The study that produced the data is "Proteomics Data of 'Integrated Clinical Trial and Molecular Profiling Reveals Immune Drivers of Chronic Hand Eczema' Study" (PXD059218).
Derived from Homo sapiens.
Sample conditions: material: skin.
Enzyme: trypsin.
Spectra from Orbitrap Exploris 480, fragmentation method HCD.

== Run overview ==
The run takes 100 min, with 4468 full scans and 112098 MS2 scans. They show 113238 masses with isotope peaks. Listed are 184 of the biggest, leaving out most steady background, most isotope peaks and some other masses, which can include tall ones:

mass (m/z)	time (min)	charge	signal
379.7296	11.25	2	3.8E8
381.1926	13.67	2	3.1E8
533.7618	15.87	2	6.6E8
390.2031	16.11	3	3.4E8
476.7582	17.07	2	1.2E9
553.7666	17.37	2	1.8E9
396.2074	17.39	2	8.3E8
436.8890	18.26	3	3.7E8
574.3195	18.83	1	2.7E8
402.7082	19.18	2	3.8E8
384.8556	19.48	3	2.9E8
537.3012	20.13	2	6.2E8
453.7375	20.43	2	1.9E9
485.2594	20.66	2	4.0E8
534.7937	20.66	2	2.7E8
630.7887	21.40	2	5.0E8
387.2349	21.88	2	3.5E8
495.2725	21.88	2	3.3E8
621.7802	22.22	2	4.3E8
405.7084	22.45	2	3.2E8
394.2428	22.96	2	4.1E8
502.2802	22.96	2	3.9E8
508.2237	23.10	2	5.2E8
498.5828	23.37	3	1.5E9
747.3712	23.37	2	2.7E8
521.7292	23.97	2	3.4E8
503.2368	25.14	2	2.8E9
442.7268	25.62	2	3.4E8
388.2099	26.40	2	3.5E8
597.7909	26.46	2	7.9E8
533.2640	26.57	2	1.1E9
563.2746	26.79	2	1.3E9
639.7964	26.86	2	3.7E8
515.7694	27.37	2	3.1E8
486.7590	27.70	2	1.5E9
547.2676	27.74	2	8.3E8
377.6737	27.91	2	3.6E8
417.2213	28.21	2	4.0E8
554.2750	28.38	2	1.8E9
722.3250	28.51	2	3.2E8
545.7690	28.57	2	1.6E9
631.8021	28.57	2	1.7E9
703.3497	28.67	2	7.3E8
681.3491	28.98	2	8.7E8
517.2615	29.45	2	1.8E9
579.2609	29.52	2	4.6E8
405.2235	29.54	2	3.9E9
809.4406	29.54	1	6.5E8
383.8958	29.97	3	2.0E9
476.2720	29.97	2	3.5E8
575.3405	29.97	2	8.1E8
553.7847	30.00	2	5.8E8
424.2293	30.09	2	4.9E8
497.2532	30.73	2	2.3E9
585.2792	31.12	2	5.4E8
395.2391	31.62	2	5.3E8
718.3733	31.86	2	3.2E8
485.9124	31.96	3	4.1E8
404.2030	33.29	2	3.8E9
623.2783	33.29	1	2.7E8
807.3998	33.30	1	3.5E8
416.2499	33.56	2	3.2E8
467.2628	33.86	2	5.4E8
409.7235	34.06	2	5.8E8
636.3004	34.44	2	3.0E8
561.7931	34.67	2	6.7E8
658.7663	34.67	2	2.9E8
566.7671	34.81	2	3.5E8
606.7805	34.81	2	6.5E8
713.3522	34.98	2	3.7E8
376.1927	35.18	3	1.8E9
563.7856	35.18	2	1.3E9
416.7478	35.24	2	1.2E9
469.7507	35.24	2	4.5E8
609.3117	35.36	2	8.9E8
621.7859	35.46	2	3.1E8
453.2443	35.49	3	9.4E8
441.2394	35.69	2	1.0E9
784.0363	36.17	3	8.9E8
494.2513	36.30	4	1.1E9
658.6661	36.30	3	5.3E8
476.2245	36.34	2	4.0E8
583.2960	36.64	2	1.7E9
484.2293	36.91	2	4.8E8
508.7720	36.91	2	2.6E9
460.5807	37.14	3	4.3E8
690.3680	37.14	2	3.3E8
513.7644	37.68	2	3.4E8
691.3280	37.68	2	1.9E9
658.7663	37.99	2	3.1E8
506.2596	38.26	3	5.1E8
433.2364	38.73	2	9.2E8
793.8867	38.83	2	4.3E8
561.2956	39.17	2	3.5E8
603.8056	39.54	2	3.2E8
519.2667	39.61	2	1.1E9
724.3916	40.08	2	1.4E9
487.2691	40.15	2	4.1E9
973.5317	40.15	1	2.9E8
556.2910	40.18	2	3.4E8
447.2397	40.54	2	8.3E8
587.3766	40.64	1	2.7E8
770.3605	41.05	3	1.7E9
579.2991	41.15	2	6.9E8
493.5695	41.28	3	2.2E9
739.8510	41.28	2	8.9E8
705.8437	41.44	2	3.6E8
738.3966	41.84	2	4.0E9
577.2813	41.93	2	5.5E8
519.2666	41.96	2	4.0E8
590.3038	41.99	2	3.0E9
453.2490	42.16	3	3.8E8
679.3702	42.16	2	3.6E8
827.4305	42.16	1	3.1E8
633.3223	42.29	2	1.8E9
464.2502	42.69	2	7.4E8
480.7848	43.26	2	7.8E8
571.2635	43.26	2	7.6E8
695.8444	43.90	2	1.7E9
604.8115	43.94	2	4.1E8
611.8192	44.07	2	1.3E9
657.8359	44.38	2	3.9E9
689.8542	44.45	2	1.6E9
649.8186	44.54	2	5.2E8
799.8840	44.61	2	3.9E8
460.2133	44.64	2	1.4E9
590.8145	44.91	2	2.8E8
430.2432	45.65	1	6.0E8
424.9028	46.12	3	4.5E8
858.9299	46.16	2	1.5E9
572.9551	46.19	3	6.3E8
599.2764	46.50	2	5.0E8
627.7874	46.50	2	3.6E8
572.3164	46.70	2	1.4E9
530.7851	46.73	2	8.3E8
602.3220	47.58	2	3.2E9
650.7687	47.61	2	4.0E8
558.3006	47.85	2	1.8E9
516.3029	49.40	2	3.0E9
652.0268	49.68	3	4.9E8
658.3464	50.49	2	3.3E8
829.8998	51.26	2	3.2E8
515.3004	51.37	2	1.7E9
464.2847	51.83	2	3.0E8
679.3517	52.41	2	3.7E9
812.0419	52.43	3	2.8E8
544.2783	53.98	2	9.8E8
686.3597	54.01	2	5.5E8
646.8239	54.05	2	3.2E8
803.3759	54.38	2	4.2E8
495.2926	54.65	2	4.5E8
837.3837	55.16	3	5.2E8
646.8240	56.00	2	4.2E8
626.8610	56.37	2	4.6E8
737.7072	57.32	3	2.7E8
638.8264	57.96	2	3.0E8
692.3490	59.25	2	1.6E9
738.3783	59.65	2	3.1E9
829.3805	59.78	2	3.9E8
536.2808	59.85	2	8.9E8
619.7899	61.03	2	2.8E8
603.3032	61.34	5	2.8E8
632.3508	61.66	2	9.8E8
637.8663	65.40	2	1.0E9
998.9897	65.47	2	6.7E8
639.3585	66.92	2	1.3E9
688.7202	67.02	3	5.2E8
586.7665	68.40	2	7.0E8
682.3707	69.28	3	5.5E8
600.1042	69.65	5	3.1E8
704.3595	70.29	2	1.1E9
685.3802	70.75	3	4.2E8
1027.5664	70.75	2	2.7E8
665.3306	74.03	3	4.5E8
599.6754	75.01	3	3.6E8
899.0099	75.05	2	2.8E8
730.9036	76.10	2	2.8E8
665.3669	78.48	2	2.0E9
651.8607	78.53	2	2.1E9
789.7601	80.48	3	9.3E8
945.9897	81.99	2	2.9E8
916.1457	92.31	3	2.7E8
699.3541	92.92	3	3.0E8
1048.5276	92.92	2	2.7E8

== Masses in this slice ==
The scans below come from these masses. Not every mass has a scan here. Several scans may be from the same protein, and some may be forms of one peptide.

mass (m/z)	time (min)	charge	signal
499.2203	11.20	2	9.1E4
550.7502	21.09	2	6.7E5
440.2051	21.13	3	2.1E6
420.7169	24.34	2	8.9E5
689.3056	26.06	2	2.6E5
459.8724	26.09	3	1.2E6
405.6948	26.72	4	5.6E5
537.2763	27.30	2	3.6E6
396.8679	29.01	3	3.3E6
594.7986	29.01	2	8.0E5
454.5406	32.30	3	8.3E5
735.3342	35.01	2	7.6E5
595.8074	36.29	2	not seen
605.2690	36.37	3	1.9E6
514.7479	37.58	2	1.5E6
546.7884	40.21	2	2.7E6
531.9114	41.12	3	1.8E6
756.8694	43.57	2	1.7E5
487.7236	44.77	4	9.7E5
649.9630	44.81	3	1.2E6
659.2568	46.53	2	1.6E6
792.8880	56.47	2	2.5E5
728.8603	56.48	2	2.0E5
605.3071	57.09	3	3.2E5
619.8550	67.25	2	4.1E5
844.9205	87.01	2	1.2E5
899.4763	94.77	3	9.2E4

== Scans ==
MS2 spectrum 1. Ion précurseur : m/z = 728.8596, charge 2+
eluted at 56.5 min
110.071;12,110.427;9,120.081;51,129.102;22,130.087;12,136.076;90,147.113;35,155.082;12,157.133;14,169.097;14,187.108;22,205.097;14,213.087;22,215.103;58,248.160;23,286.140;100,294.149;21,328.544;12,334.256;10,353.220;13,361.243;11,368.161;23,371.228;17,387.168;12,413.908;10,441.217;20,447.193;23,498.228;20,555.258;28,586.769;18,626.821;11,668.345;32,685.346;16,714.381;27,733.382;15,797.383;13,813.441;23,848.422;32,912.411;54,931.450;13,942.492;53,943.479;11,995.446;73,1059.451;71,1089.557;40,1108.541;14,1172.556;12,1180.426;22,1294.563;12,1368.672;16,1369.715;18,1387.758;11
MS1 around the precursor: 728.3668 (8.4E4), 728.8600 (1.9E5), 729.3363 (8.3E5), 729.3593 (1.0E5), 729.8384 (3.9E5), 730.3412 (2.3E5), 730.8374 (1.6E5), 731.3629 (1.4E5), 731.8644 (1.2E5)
Candidates, best first:
#1 FGYFEVTHDITK | 99%
From: Catalase (CAT, P04040)
Labelled peaks: H immonium (110.071) | F immonium (120.081) | y1-H2O+ (129.102) | y1-NH3+ (130.087) | Y immonium (136.076) | y1+ (147.113) | b2+ (205.097) | y2+ (248.160) | y3+ (361.243) | b3+ (368.161) | y10++ (626.821) | y6+ (714.381) | y7+ (813.441) | y8+ (942.492) | y9+ (1089.557)

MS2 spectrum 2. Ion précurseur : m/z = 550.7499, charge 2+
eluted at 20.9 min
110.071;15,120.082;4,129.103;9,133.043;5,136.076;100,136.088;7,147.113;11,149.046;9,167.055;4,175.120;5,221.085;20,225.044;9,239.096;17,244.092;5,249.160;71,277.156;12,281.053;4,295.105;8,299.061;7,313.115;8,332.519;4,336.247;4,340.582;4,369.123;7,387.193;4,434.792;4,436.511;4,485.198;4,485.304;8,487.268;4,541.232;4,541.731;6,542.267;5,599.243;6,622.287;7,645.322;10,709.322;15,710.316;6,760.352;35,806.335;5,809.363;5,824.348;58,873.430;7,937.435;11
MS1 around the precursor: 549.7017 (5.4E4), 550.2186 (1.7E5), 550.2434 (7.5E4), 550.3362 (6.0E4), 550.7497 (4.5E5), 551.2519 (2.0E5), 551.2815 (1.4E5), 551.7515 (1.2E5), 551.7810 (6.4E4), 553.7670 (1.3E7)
Candidates, best first:
#1 YLDSAM(ox)QEK | 99%
From: Chloride intracellular channel protein 3 (CLIC3, O95833)
Labelled peaks: y1-H2O+ (129.103) | Y immonium (136.076) | y1+ (147.113) | a2+ (249.160) | b2+ (277.156) | y3-NH3+ (387.193) | y5+ (622.287) | y6-CH4SO+ (645.322) | y6+ (709.322) | y7-CH4SO+ (760.352) | y7-H2O+ (806.335) | y7+ (824.348) | y8-CH4SO+ (873.430) | y8+ (937.435)

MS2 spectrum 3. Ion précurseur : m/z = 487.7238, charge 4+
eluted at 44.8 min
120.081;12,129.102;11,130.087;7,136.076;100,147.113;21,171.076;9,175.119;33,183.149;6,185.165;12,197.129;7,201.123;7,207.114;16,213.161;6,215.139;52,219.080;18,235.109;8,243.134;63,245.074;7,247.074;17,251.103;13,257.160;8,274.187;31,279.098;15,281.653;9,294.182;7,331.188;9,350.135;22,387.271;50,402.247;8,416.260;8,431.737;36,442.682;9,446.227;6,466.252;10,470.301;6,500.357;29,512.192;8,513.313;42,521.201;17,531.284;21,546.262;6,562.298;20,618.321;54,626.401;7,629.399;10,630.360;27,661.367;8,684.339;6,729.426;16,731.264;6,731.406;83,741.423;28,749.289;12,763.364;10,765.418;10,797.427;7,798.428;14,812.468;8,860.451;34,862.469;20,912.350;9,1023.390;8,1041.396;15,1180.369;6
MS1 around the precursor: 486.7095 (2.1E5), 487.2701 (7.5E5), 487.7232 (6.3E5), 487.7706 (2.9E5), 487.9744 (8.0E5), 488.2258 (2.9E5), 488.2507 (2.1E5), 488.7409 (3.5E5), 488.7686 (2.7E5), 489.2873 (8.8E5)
Candidates, best first:
#1 EHHTDEYEYDELIVR | 99%
From: Protein-glutamine gamma-glutamyltransferase K (TGM1, P22735)
Labelled peaks: Y immonium (136.076) | y1+ (175.119) | y2-NH3+ (257.160) | y2+ (274.187) | y3+ (387.271) | y4+ (500.357) | b8-H2O++ (512.192) | b8++ (521.201) | y5+ (629.399) | b6+ (749.289) | b7+ (912.350) | b8-H2O+ (1023.390) | b8+ (1041.396)
Another precursor seems to contribute: M(ox)KPVPDLVPGNFK/3 at m/z 486.60, with y1+ (147.113) | y2+ (294.182) | y5+ (562.298) | y6+ (661.367) | b6+ (684.339) | b7+ (797.427)

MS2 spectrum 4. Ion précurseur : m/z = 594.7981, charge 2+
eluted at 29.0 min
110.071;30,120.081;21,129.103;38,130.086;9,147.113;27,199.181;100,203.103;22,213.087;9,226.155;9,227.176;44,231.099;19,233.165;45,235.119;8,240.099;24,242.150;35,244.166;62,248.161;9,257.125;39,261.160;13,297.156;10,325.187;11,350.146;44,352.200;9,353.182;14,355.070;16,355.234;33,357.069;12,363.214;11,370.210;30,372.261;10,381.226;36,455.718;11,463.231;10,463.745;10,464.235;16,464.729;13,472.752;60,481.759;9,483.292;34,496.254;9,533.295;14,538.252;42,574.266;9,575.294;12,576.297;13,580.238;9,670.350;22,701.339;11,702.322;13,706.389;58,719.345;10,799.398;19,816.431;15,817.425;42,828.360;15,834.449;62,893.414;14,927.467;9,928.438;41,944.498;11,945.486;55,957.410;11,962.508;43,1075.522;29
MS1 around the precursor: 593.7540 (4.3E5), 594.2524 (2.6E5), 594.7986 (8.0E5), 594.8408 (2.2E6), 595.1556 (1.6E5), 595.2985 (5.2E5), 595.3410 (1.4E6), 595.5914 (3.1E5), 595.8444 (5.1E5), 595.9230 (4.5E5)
Candidates, best first:
#1 IFEEHGDLTK | 99%
From: Serpin A12 (SERPINA12, Q8IW75)
Labelled peaks: H immonium (110.071) | F immonium (120.081) | y1-H2O+ (129.103) | y1-NH3+ (130.086) | y1+ (147.113) | a2+ (233.165) | y2+ (248.161) | b2+ (261.160) | y8-H2O++ (455.718) | y8++ (464.729) | y5+ (533.295) | y9++ (538.252) | y6+ (670.350) | y7+ (799.398) | b7+ (828.360) | y8+ (928.438) | y9+ (1075.522)
Another precursor seems to contribute: ILQQIPDHPK/2 at m/z 594.84, with b2+ (227.176) | y2+ (244.166) | b3+ (355.234) | y3+ (381.226) | b4+ (483.292) | y4+ (496.254) | y6+ (706.389) | y7+ (834.449) | y8+ (962.508)

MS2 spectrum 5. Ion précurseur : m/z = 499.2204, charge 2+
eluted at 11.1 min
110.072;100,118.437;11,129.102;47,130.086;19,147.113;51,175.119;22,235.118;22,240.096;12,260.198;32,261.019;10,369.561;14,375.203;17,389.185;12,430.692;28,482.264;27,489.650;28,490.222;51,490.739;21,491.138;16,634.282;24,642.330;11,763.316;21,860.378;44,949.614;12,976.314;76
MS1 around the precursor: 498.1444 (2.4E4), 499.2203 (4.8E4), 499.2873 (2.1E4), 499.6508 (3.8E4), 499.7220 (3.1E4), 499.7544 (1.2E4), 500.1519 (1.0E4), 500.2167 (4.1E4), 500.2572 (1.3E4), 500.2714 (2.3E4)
Candidates, best first:
#1 HPEGSDAER | 99%
From: Protein-glutamine gamma-glutamyltransferase K (TGM1, P22735)
Labelled peaks: H immonium (110.072) | y1+ (175.119) | b2+ (235.118) | y3+ (375.203) | y8++ (430.692) | y4+ (490.222) | y6+ (634.282) | y7+ (763.316) | y8+ (860.378)

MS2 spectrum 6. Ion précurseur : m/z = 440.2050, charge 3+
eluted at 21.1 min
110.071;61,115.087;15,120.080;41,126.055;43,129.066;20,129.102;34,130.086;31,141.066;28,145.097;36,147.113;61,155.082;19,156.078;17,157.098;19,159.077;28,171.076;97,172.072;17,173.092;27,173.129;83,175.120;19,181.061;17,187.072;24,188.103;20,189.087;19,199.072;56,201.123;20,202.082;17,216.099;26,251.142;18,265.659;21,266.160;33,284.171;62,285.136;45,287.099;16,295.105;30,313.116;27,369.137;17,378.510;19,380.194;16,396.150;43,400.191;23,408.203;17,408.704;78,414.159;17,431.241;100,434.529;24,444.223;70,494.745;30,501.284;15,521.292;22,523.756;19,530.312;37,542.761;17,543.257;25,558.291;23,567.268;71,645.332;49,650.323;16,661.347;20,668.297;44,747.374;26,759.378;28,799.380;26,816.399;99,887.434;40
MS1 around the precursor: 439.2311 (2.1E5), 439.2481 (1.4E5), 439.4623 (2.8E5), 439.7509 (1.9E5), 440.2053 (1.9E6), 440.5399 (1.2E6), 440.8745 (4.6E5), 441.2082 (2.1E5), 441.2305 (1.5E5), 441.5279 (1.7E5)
Candidates, best first:
#1 ESNTAGNDVFHK | 99%
From: Chloride intracellular channel protein 3 (CLIC3, O95833)
Labelled peaks: H immonium (110.071) | F immonium (120.080) | AG internal (129.066) | y1-H2O+ (129.102) | y1-NH3+ (130.086) | TA-CO internal (145.097) | y1+ (147.113) | TA-H2O internal (155.082) | GN internal (172.072) | TA internal (173.092) | NT-CO internal (188.103) | a2+ (189.087) | b2-H2O+ (199.072) | SN internal (202.082) | NT internal (216.099) | y4++ (265.659) | y2-H2O+ (266.160) | y2+ (284.171) | FH internal (285.136) | GND internal (287.099) | b3-H2O+ (313.116) | y6++ (380.194) | y7-NH3++ (400.191) | y7++ (408.704) | b4-H2O+ (414.159) | y3+ (431.241) | precursor-NH3+++ (434.529) | y8++ (444.223) | y9++ (494.745) | y4+ (530.312) | y10-H2O++ (542.761) | y10-NH3++ (543.257) | y5+ (645.332) | y6+ (759.378) | y7-NH3+ (799.380) | y7+ (816.399) | y8+ (887.434)

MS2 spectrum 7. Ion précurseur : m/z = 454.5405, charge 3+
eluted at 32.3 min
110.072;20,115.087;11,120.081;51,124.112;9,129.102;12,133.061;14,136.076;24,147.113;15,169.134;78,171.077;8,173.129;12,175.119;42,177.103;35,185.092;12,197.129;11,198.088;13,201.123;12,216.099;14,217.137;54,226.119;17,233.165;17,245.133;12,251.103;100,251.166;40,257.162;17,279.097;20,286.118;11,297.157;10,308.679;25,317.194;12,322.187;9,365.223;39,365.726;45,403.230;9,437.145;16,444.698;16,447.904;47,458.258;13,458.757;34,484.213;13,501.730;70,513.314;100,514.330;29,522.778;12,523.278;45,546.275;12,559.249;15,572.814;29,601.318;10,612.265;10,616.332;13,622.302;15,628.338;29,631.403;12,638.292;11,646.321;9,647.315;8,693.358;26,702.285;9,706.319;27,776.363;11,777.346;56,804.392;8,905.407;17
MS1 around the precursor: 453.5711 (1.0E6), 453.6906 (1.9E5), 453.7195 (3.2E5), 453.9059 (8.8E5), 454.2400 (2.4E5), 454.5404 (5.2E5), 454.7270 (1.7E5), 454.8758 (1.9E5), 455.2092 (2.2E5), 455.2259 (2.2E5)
Candidates, best first:
#1 LMDPQAC(cam)SHFR | 99%
From: Chymase (CMA1, P23946)
Labelled peaks: H immonium (110.072) | F immonium (120.081) | y1+ (175.119) | a2+ (217.137) | b2+ (245.133) | PQA internal (297.157) | y2+ (322.187) | y7-NH3++ (444.698) | y8++ (501.730) | y4+ (546.275) | y9++ (559.249) | b6-H2O+ (638.292) | y5+ (706.319) | y6+ (777.346) | y7+ (905.407)

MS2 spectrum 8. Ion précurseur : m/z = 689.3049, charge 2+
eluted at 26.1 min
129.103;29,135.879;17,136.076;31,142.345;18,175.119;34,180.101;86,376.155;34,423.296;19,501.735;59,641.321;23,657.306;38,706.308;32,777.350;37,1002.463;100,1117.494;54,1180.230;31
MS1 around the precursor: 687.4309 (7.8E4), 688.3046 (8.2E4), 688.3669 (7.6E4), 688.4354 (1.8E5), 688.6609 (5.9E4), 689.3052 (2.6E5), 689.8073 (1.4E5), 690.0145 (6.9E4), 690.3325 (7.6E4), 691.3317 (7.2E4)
Against scan 7, the neutral mass is about 16.00 Da heavier. The peaks in common include scan 7's y1+, y5+, y6+ and y8++.
Candidates, best first:
#1 LM(ox)DPQAC(cam)SHFR | 99%
From: Chymase (CMA1, P23946)
Labelled peaks: y1+ (175.119) | b3+ (376.155) | y8++ (501.735) | precursor-CH4SO++ (657.306) | y5+ (706.308) | y6+ (777.350) | y8+ (1002.463) | y9+ (1117.494)

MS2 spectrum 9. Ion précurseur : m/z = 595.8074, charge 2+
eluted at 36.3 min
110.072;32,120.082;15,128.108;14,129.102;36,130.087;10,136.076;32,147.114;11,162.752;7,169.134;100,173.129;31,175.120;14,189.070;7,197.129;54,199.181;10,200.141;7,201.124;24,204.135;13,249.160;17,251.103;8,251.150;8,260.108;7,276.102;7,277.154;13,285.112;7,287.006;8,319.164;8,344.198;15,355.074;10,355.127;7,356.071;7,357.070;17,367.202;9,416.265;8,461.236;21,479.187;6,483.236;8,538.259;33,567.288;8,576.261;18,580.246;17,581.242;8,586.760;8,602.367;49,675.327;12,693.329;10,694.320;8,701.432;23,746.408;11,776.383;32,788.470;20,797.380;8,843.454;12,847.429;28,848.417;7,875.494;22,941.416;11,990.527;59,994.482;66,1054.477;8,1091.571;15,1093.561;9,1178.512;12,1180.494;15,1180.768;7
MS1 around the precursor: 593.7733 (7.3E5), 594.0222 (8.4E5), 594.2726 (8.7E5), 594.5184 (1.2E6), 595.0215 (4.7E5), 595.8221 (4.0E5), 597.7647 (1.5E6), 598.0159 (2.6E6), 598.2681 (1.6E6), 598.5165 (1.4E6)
Candidates, best first:
#1 PVFATVDGQEK | 99%
From: Mitochondrial-processing peptidase subunit alpha (PMPCA, Q10713)
Labelled peaks: F immonium (120.082) | y1-H2O+ (129.102) | y1-NH3+ (130.087) | y1+ (147.114) | a2+ (169.134) | b2+ (197.129) | b3+ (344.198) | y4+ (461.236) | y5+ (576.261) | y6+ (675.327) | y7+ (776.383) | y8+ (847.429) | y9+ (994.482) | y10+ (1093.561)

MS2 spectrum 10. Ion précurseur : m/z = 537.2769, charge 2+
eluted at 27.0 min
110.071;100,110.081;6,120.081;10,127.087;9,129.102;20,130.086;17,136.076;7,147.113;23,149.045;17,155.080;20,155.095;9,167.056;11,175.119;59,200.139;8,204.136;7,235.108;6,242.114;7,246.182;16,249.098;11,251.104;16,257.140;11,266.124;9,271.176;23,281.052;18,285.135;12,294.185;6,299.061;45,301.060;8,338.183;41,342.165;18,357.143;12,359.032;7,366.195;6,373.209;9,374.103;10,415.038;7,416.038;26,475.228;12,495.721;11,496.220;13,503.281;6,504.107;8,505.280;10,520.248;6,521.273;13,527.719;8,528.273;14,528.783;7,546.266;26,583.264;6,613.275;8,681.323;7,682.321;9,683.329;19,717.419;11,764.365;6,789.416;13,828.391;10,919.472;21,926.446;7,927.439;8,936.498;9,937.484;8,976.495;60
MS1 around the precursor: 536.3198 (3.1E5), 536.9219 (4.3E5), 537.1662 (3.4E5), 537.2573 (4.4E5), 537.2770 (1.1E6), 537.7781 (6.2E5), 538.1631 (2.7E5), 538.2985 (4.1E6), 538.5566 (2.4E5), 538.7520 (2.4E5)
Candidates, best first:
#1 PGSDTLQEVK | 99%
From: Chymase (CMA1, P23946)
Labelled peaks: a2+ (127.087) | y1-H2O+ (129.102) | y1-NH3+ (130.086) | y1+ (147.113) | b2+ (155.080) | b3+ (242.114) | y2+ (246.182) | b4+ (357.143) | y4+ (503.281) | precursor-H2O++ (528.273) | b7-H2O+ (681.323) | y6+ (717.419) | y8+ (919.472) | b9+ (927.439) | y9+ (976.495)

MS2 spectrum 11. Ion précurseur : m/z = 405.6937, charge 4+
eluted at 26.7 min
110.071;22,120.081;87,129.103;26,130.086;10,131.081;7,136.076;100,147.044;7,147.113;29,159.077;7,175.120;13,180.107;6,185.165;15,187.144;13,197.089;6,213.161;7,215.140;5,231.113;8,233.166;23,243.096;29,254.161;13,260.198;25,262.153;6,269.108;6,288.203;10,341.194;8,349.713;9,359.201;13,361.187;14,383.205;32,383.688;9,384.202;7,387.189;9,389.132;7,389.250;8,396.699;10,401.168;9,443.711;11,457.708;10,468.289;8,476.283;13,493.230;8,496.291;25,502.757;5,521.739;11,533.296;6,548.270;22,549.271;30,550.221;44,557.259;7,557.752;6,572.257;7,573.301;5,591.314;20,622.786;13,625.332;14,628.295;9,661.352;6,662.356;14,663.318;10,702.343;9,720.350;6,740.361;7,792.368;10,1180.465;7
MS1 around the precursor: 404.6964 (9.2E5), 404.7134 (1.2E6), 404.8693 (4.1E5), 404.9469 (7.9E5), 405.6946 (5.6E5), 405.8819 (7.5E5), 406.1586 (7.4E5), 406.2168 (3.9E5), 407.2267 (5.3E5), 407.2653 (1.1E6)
Candidates, best first:
#1 ESSS(-h2o)HHPGIAEFPSR | 30%
#2 ESS(-h2o)SHHPGIAEFPSR | 30%
#3 ES(-h2o)SSHHPGIAEFPSR | 5%
#4 E(-h2o)SSSHHPGIAEFPSR | 5%
From: Fibrinogen alpha chain (FGA, P02671), if the peptide is right
Labelled peaks (top candidate): H immonium (110.071) | F immonium (120.081) | y1+ (175.120) | y3++ (180.107) | y2+ (262.153) | y3-H2O+ (341.194) | y3+ (359.201) | b8++ (401.168) | b9++ (457.708) | b10++ (493.230) | b11++ (557.752) | y13++ (702.343)

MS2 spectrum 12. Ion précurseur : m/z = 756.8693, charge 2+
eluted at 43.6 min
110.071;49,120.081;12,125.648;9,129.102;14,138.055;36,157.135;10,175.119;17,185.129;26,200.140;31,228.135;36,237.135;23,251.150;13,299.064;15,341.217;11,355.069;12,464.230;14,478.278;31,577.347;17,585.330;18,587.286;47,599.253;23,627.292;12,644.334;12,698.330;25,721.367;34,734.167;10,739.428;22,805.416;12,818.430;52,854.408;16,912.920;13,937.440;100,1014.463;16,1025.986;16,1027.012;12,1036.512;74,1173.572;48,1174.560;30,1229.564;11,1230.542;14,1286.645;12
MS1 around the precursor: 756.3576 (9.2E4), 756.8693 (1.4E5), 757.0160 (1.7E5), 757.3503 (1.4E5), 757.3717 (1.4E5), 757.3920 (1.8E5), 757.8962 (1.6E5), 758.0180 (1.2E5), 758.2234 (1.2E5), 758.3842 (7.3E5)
Candidates, best first:
#1 ALVSQC(cam)NLYM(ox)AAR | 90%
From: Cysteine--tRNA ligase, cytoplasmic (CARS1, P49589)
Labelled peaks: a2+ (157.135) | y1+ (175.119) | b2+ (185.129) | y4+ (464.230) | y5+ (627.292) | y7+ (854.408) | y8+ (1014.463) | y10+ (1229.564)
Another precursor seems to contribute: NLLHVTDTGVGMTR/2 at m/z 757.39, with b2+ (228.135) | b3+ (341.217) | b4+ (478.278) | b5+ (577.347) | y7+ (721.367) | y9+ (937.440) | y10+ (1036.512) | y11+ (1173.572)

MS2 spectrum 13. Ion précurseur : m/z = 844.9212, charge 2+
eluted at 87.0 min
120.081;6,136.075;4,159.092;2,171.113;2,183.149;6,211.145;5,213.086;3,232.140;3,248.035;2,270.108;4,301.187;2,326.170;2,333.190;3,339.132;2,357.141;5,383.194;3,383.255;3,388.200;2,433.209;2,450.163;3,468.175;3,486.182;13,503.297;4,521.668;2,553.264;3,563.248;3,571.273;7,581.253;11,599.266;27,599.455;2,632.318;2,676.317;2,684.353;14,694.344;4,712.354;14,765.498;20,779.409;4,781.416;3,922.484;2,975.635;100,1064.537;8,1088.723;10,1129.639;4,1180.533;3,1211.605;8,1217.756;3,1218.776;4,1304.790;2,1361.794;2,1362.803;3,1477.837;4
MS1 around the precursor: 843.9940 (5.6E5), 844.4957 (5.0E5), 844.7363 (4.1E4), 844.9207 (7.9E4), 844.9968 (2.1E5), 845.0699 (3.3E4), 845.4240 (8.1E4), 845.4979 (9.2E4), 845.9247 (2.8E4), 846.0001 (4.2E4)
Candidates, best first:
#1 LGSGYFGEVFEGLWK | 90%
From: Protein-tyrosine kinase 6 (PTK6, Q13882)
Labelled peaks: F immonium (120.081) | Y immonium (136.075) | W immonium (159.092) | b2+ (171.113) | y2+ (333.190) | y4+ (503.297) | y6+ (779.409) | y9+ (1064.537) | y10+ (1211.605)

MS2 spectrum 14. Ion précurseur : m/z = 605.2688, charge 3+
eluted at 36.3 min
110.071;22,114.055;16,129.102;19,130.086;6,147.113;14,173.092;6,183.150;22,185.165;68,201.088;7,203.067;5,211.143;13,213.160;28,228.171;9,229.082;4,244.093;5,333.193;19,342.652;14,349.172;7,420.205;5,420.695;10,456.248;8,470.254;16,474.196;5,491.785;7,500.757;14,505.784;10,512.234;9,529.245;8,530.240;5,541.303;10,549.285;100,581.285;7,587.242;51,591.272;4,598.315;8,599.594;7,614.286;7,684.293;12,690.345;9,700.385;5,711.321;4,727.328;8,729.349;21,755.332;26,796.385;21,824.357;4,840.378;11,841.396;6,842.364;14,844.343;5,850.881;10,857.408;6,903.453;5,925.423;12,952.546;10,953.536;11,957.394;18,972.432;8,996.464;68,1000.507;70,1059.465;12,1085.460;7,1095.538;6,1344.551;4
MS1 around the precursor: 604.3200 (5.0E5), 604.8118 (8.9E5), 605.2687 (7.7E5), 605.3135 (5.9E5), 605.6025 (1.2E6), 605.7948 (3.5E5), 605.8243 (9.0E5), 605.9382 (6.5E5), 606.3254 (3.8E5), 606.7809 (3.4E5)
Candidates, best first:
#1 (ac)-ADSRDPASDQMQHWK | 99%
From: Catalase (CAT, P04040)
Labelled peaks: H immonium (110.071) | b1+ (114.055) | y1-H2O+ (129.102) | y1-NH3+ (130.086) | y1+ (147.113) | a2+ (201.088) | b2+ (229.082) | y2+ (333.193) | b6++ (342.652) | y6-NH3++ (420.695) | y3+ (470.254) | DSRD internal (474.196) | y13+++ (529.245) | y8++ (530.240) | y4-NH3+ (581.285) | b5+ (587.242) | y4+ (598.315) | precursor-NH3+++ (599.594) | y10++ (614.286) | b6+ (684.293) | y5+ (729.349) | b7+ (755.332) | b8-H2O+ (824.357) | y6-NH3+ (840.378) | b8+ (842.364) | y14++ (850.881) | y6+ (857.408) | b9+ (957.394) | y7+ (972.432) | y8+ (1059.465) | b10+ (1085.460) | b12+ (1344.551)
Another precursor seems to contribute: LVAEGNLYSDK/2 at m/z 604.81, with b2+ (213.160) | y3+ (349.172) | y4+ (512.234) | y7+ (796.385) | y8+ (925.423) | y9+ (996.464) | y10+ (1095.538)

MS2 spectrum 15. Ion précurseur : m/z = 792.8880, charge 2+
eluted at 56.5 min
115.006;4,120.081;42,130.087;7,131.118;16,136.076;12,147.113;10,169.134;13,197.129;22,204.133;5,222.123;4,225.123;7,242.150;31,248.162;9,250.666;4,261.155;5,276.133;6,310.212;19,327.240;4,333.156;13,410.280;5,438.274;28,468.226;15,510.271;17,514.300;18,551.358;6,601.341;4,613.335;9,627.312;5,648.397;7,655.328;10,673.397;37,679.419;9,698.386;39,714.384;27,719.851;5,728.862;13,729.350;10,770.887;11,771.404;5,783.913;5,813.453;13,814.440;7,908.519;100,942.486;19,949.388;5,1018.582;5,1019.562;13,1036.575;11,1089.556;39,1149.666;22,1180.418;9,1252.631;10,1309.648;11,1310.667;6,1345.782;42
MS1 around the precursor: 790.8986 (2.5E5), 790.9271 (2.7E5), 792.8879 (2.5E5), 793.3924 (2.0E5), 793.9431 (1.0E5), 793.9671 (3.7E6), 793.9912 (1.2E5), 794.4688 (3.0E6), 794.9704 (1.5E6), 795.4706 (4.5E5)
Relative to scan 1, this peptide measures about 128.06 Da heavier. Recurring here: that scan's y1+, y2+, y6+, y7+, y8+ and y9+. Moved by the same mass: scan 1's b2+ to 333.156 (b4+ here).
Candidates, best first:
#1 GAFGYFEVTHDITK | 99%
From: Catalase (CAT, P04040)
Labelled peaks: F immonium (120.081) | y1-NH3+ (130.087) | Y immonium (136.076) | y1+ (147.113) | y2+ (248.162) | b3+ (276.133) | b4+ (333.156) | y5+ (613.335) | y11++ (655.328) | y6+ (714.384) | y12-H2O++ (719.851) | y12++ (728.862) | y7+ (813.453) | y8+ (942.486) | y9+ (1089.556) | y10+ (1252.631) | y11+ (1309.648)

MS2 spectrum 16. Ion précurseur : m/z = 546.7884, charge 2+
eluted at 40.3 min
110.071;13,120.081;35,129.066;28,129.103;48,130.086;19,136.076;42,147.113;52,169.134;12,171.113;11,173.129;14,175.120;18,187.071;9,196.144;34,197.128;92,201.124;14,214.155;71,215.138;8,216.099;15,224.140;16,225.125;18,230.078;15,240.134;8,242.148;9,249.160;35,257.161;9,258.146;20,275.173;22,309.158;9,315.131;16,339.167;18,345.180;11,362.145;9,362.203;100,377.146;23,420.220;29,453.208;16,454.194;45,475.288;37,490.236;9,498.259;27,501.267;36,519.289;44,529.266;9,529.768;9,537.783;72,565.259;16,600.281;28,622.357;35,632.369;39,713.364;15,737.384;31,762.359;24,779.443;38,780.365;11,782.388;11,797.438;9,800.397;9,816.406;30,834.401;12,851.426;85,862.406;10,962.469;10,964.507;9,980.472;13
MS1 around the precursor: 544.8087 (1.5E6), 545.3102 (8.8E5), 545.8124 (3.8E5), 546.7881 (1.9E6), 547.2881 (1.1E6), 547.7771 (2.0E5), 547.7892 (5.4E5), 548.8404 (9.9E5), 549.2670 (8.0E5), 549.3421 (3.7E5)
Candidates, best first:
#1 QINDFISQK | 99%
From: Serpin A12 (SERPINA12, Q8IW75)
Labelled peaks: F immonium (120.081) | y1-H2O+ (129.103) | y1-NH3+ (130.086) | y1+ (147.113) | IS-CO internal (173.129) | IS internal (201.124) | a2+ (214.155) | SQ internal (216.099) | b2-H2O+ (224.140) | b2-NH3+ (225.125) | ND internal (230.078) | b2+ (242.148) | y2-H2O+ (257.161) | y2-NH3+ (258.146) | y2+ (275.173) | b3-NH3+ (339.167) | y3-NH3+ (345.180) | y3+ (362.203) | NDF internal (377.146) | b4-H2O+ (453.208) | b4-NH3+ (454.194) | y4+ (475.288) | precursor-H2O++ (537.783) | b5-H2O+ (600.281) | y5+ (622.357) | b6-H2O+ (713.364) | y6+ (737.384) | b7-H2O+ (800.397) | y7-NH3+ (834.401) | y7+ (851.426) | y8+ (964.507)

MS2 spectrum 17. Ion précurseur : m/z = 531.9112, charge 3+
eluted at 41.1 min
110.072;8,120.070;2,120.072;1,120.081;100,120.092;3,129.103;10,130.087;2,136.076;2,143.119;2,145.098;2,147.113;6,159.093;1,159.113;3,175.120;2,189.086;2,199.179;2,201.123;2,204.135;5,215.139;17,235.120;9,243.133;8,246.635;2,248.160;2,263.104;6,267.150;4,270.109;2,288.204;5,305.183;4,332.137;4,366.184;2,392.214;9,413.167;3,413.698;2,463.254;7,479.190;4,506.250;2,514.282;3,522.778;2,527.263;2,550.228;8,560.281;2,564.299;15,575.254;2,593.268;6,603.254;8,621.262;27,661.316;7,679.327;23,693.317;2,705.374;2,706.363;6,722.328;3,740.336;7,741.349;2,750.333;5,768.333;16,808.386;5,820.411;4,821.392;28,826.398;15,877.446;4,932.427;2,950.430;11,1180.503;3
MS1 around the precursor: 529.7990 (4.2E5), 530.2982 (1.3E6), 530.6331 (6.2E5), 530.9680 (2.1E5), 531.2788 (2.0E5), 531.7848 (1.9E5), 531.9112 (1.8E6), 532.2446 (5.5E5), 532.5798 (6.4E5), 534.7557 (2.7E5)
Candidates, best first:
#1 HPDEAAFFDTASTGK | 99%
From: Fibrinogen alpha chain (FGA, P02671)
Labelled peaks: H immonium (110.072) | F immonium (120.081) | y1-H2O+ (129.103) | y1-NH3+ (130.087) | y1+ (147.113) | ST internal (189.086) | y2+ (204.135) | b2+ (235.120) | FD internal (263.104) | y3+ (305.183) | b3-H2O+ (332.137) | AFF internal (366.184) | y4+ (392.214) | PDEA internal (413.167) | y8++ (413.698) | y5+ (463.254) | b4+ (479.190) | b5+ (550.228) | y6+ (564.299) | a6+ (593.268) | b6-H2O+ (603.254) | b6+ (621.262) | y7-H2O+ (661.316) | y7+ (679.327) | a7+ (740.336) | b7+ (768.333) | y8-H2O+ (808.386) | y8+ (826.398)

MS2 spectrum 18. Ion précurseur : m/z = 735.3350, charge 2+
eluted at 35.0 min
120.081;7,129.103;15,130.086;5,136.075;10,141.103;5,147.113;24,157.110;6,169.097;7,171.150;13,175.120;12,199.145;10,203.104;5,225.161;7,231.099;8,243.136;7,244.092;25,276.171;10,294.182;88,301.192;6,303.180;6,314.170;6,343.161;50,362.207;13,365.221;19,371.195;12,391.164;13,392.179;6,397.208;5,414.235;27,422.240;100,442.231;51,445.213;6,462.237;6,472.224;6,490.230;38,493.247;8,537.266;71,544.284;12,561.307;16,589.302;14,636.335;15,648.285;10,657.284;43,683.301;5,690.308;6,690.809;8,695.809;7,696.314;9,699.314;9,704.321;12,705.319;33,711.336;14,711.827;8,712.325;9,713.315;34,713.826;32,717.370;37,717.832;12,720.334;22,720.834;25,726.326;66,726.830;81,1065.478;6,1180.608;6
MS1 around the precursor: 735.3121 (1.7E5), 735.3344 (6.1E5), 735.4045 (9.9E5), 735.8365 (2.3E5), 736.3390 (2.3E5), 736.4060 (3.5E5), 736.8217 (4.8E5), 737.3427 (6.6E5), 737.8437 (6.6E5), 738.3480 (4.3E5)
Candidates, best first: no peptide assigned

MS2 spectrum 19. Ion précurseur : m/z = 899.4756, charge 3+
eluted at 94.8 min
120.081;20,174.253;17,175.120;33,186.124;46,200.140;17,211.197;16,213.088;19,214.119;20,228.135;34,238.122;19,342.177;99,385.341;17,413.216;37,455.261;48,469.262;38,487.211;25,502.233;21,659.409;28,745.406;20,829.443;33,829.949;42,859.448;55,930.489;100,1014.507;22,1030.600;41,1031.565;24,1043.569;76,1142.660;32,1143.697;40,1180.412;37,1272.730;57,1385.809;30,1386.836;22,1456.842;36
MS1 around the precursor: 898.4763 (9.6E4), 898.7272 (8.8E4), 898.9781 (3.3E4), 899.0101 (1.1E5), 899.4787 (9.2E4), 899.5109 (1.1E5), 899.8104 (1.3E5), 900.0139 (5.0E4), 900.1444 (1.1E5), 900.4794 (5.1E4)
Candidates, best first:
#1 INNLIENIDPGTVM(ox)LLANYIFFR | 90%
From: Serpin A12 (SERPINA12, Q8IW75)
Labelled peaks: F immonium (120.081) | y1+ (175.120) | a2+ (200.140) | DP internal (213.088) | b2+ (228.135) | b3+ (342.177) | b4+ (455.261) | y3+ (469.262) | PGTVM(ox) internal (502.233) | y5+ (745.406) | y14++ (829.443) | y14++ M+1 (829.949) | y6+ (859.448) | y7+ (930.489) | y8+ (1043.569)

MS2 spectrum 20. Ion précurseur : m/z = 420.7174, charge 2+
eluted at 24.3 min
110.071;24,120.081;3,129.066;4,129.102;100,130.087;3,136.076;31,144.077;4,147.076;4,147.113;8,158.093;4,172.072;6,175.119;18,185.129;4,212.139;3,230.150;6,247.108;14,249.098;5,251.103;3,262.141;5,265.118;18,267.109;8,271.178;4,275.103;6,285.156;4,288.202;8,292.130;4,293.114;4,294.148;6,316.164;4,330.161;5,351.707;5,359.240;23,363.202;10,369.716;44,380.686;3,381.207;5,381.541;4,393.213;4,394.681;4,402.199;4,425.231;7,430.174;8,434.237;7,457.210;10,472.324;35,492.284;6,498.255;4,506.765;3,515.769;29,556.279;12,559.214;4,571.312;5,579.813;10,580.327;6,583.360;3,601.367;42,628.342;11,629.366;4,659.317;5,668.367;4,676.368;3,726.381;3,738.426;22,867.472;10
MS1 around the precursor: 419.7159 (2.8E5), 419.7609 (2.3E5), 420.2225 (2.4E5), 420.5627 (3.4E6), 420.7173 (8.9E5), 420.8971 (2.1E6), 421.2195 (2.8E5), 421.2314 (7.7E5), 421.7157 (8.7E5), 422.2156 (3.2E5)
Candidates, best first:
#1 NGLVYM(ox)K | 90%
From: Protein-glutamine gamma-glutamyltransferase K (TGM1, P22735)
Labelled peaks: y1-H2O+ (129.102) | y1-NH3+ (130.087) | Y immonium (136.076) | a2+ (144.077) | y1+ (147.113) | b2+ (172.072) | b3+ (285.156) | y2+ (294.148) | y3+ (457.210) | y4-CH4SO+ (492.284) | y4+ (556.279) | y6+ (726.381)
Another precursor seems to contribute: TKYEHELALR/3 at m/z 420.56, with y1+ (175.119) | b2+ (230.150) | y2+ (288.202) | y3+ (359.240) | b3+ (393.213) | y4+ (472.324) | y5+ (601.367) | b5+ (659.317) | y6+ (738.426) | y7+ (867.472)

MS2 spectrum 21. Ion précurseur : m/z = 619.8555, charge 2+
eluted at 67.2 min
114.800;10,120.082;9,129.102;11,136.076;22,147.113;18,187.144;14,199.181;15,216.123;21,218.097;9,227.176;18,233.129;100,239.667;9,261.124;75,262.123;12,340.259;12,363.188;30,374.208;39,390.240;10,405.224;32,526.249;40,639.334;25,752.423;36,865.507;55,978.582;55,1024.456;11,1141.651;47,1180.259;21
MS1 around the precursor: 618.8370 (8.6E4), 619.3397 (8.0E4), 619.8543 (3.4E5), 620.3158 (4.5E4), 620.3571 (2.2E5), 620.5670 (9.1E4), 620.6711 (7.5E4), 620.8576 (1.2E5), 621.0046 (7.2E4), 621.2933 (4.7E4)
Candidates, best first:
#1 PYLLLIYSEK | 99%
From: Serpin A12 (SERPINA12, Q8IW75)
Labelled peaks: y1-H2O+ (129.102) | Y immonium (136.076) | y1+ (147.113) | LL-CO internal (199.181) | LL internal (227.176) | a2+ (233.129) | b2+ (261.124) | LLL internal (340.259) | y3+ (363.188) | b3+ (374.208) | YLL internal (390.240) | y4+ (526.249) | y5+ (639.334) | y6+ (752.423) | y7+ (865.507) | y8+ (978.582) | y9+ (1141.651)

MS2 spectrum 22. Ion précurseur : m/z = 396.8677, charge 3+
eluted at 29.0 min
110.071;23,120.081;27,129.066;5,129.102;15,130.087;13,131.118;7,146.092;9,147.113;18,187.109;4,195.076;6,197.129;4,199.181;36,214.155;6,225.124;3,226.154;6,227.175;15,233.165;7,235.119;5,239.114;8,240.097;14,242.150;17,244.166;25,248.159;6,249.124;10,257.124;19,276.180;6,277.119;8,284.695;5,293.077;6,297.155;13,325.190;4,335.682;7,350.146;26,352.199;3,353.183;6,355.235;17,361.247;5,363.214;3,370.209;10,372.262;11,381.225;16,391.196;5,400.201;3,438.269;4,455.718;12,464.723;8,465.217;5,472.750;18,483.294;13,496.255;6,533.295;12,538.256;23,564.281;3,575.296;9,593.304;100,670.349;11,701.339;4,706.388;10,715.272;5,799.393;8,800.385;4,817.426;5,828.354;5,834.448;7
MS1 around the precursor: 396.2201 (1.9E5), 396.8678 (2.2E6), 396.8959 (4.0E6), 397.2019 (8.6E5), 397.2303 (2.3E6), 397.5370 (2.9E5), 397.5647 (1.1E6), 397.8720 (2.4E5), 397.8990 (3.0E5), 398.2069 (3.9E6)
Same neutral mass as scan 4, in a different charge state and at about the same time. Shared peaks include that scan's b7+, y1+, y2+, y5+, y6+, y7+, y8++ and y9++.
Candidates, best first:
#1 IFEEHGDLTK | 99%
From: Serpin A12 (SERPINA12, Q8IW75)
Labelled peaks: H immonium (110.071) | F immonium (120.081) | y1-H2O+ (129.102) | y1-NH3+ (130.087) | y1+ (147.113) | a2+ (233.165) | y2+ (248.159) | y6++ (335.682) | y3+ (361.247) | precursor-NH3+++ (391.196) | y7++ (400.201) | y8-H2O++ (455.718) | y8++ (464.723) | y5+ (533.295) | y9++ (538.256) | y6+ (670.349) | y7+ (799.393) | b7+ (828.354)
Another precursor seems to contribute: ILQQIPDHPK/3 at m/z 396.90, with b2+ (227.175) | y2+ (244.166) | b3+ (355.235) | y3+ (381.225) | b4+ (483.294) | y4+ (496.255) | y5+ (593.304) | y6+ (706.388) | y7+ (834.448)

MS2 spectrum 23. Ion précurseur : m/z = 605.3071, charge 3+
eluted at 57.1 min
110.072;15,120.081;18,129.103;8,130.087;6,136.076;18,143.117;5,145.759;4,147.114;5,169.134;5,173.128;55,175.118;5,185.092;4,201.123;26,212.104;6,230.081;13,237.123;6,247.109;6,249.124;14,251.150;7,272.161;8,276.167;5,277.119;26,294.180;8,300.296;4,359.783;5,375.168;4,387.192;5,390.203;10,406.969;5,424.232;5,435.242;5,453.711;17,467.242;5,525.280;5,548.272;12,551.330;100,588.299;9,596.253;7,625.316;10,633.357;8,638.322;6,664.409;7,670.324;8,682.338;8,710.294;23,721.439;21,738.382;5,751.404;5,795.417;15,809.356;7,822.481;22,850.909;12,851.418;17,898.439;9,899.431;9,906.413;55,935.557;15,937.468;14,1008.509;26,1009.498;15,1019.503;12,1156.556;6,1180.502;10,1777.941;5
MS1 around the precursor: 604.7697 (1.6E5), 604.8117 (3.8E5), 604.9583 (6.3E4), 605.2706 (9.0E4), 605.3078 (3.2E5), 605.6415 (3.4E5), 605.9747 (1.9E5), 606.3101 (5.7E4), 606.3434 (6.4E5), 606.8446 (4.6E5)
Candidates, best first:
#1 LGPNYLHIPVN(deam)C(cam)PYR | 90%
From: Catalase (CAT, P04040)
Labelled peaks: H immonium (110.072) | Y immonium (136.076) | a2+ (143.117) | y1+ (175.118) | PNY internal (375.168) | y3+ (435.242) | y7++ (453.711) | y5+ (710.294) | b7+ (795.417) | y6+ (809.356) | y14++ (850.909) | y14++ M+1 (851.418) | y7+ (906.413) | y8+ (1019.503) | y9+ (1156.556)

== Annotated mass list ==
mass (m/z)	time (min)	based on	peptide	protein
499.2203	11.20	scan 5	HPEGSDAER	TGM1
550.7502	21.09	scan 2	YLDSAM(ox)QEK	CLIC3
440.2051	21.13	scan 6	ESNTAGNDVFHK	CLIC3
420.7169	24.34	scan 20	NGLVYM(ox)K	TGM1
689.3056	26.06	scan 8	LM(ox)DPQAC(cam)SHFR	CMA1
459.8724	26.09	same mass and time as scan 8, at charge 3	LM(ox)DPQAC(cam)SHFR	CMA1
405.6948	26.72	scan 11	ESSS(-h2o)HHPGIAEFPSR (only a guess)	FGA, if the peptide is right
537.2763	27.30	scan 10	PGSDTLQEVK	CMA1
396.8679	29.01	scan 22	IFEEHGDLTK	SERPINA12
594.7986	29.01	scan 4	IFEEHGDLTK	SERPINA12
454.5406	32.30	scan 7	LMDPQAC(cam)SHFR	CMA1
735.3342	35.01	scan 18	unknown	-
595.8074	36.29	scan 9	PVFATVDGQEK	PMPCA
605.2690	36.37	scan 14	(ac)-ADSRDPASDQMQHWK	CAT
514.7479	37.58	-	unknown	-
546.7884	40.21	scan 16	QINDFISQK	SERPINA12
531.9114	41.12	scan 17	HPDEAAFFDTASTGK	FGA
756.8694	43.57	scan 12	ALVSQC(cam)NLYM(ox)AAR	CARS1
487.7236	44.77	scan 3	EHHTDEYEYDELIVR	TGM1
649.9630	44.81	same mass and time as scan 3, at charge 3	EHHTDEYEYDELIVR	TGM1
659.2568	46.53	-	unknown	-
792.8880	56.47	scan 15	GAFGYFEVTHDITK	CAT
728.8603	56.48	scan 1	FGYFEVTHDITK	CAT
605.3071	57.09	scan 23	LGPNYLHIPVN(deam)C(cam)PYR	CAT
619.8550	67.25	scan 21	PYLLLIYSEK	SERPINA12
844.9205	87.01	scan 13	LGSGYFGEVFEGLWK	PTK6
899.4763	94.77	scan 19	INNLIENIDPGTVM(ox)LLANYIFFR	SERPINA12

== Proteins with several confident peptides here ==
- Scans 1, 14, 15 and 23: 4 peptides of Catalase (CAT, P04040). These scans cover residues 2-16, 80-93 and 366-380 of its 527 residues.
- Scans 2 and 6: 2 peptides of Chloride intracellular channel protein 3 (CLIC3, O95833). These scans cover residues 100-111 and 205-213 of its 236 residues.
- Scans 3, 5 and 20: 3 peptides of Protein-glutamine gamma-glutamyltransferase K (TGM1, P22735). These scans cover residues 128-142, 482-488 and 546-554 of its 817 residues.
- Scans 4, 16, 19, 21 and 22: 4 peptides of Serpin A12 (SERPINA12, Q8IW75). These scans cover residues 176-184, 189-211, 331-340 and 389-398 of its 414 residues.
- Scans 7, 8 and 10: 2 peptides of Chymase (CMA1, P23946). These scans cover residues 157-166 and 169-179 of its 247 residues.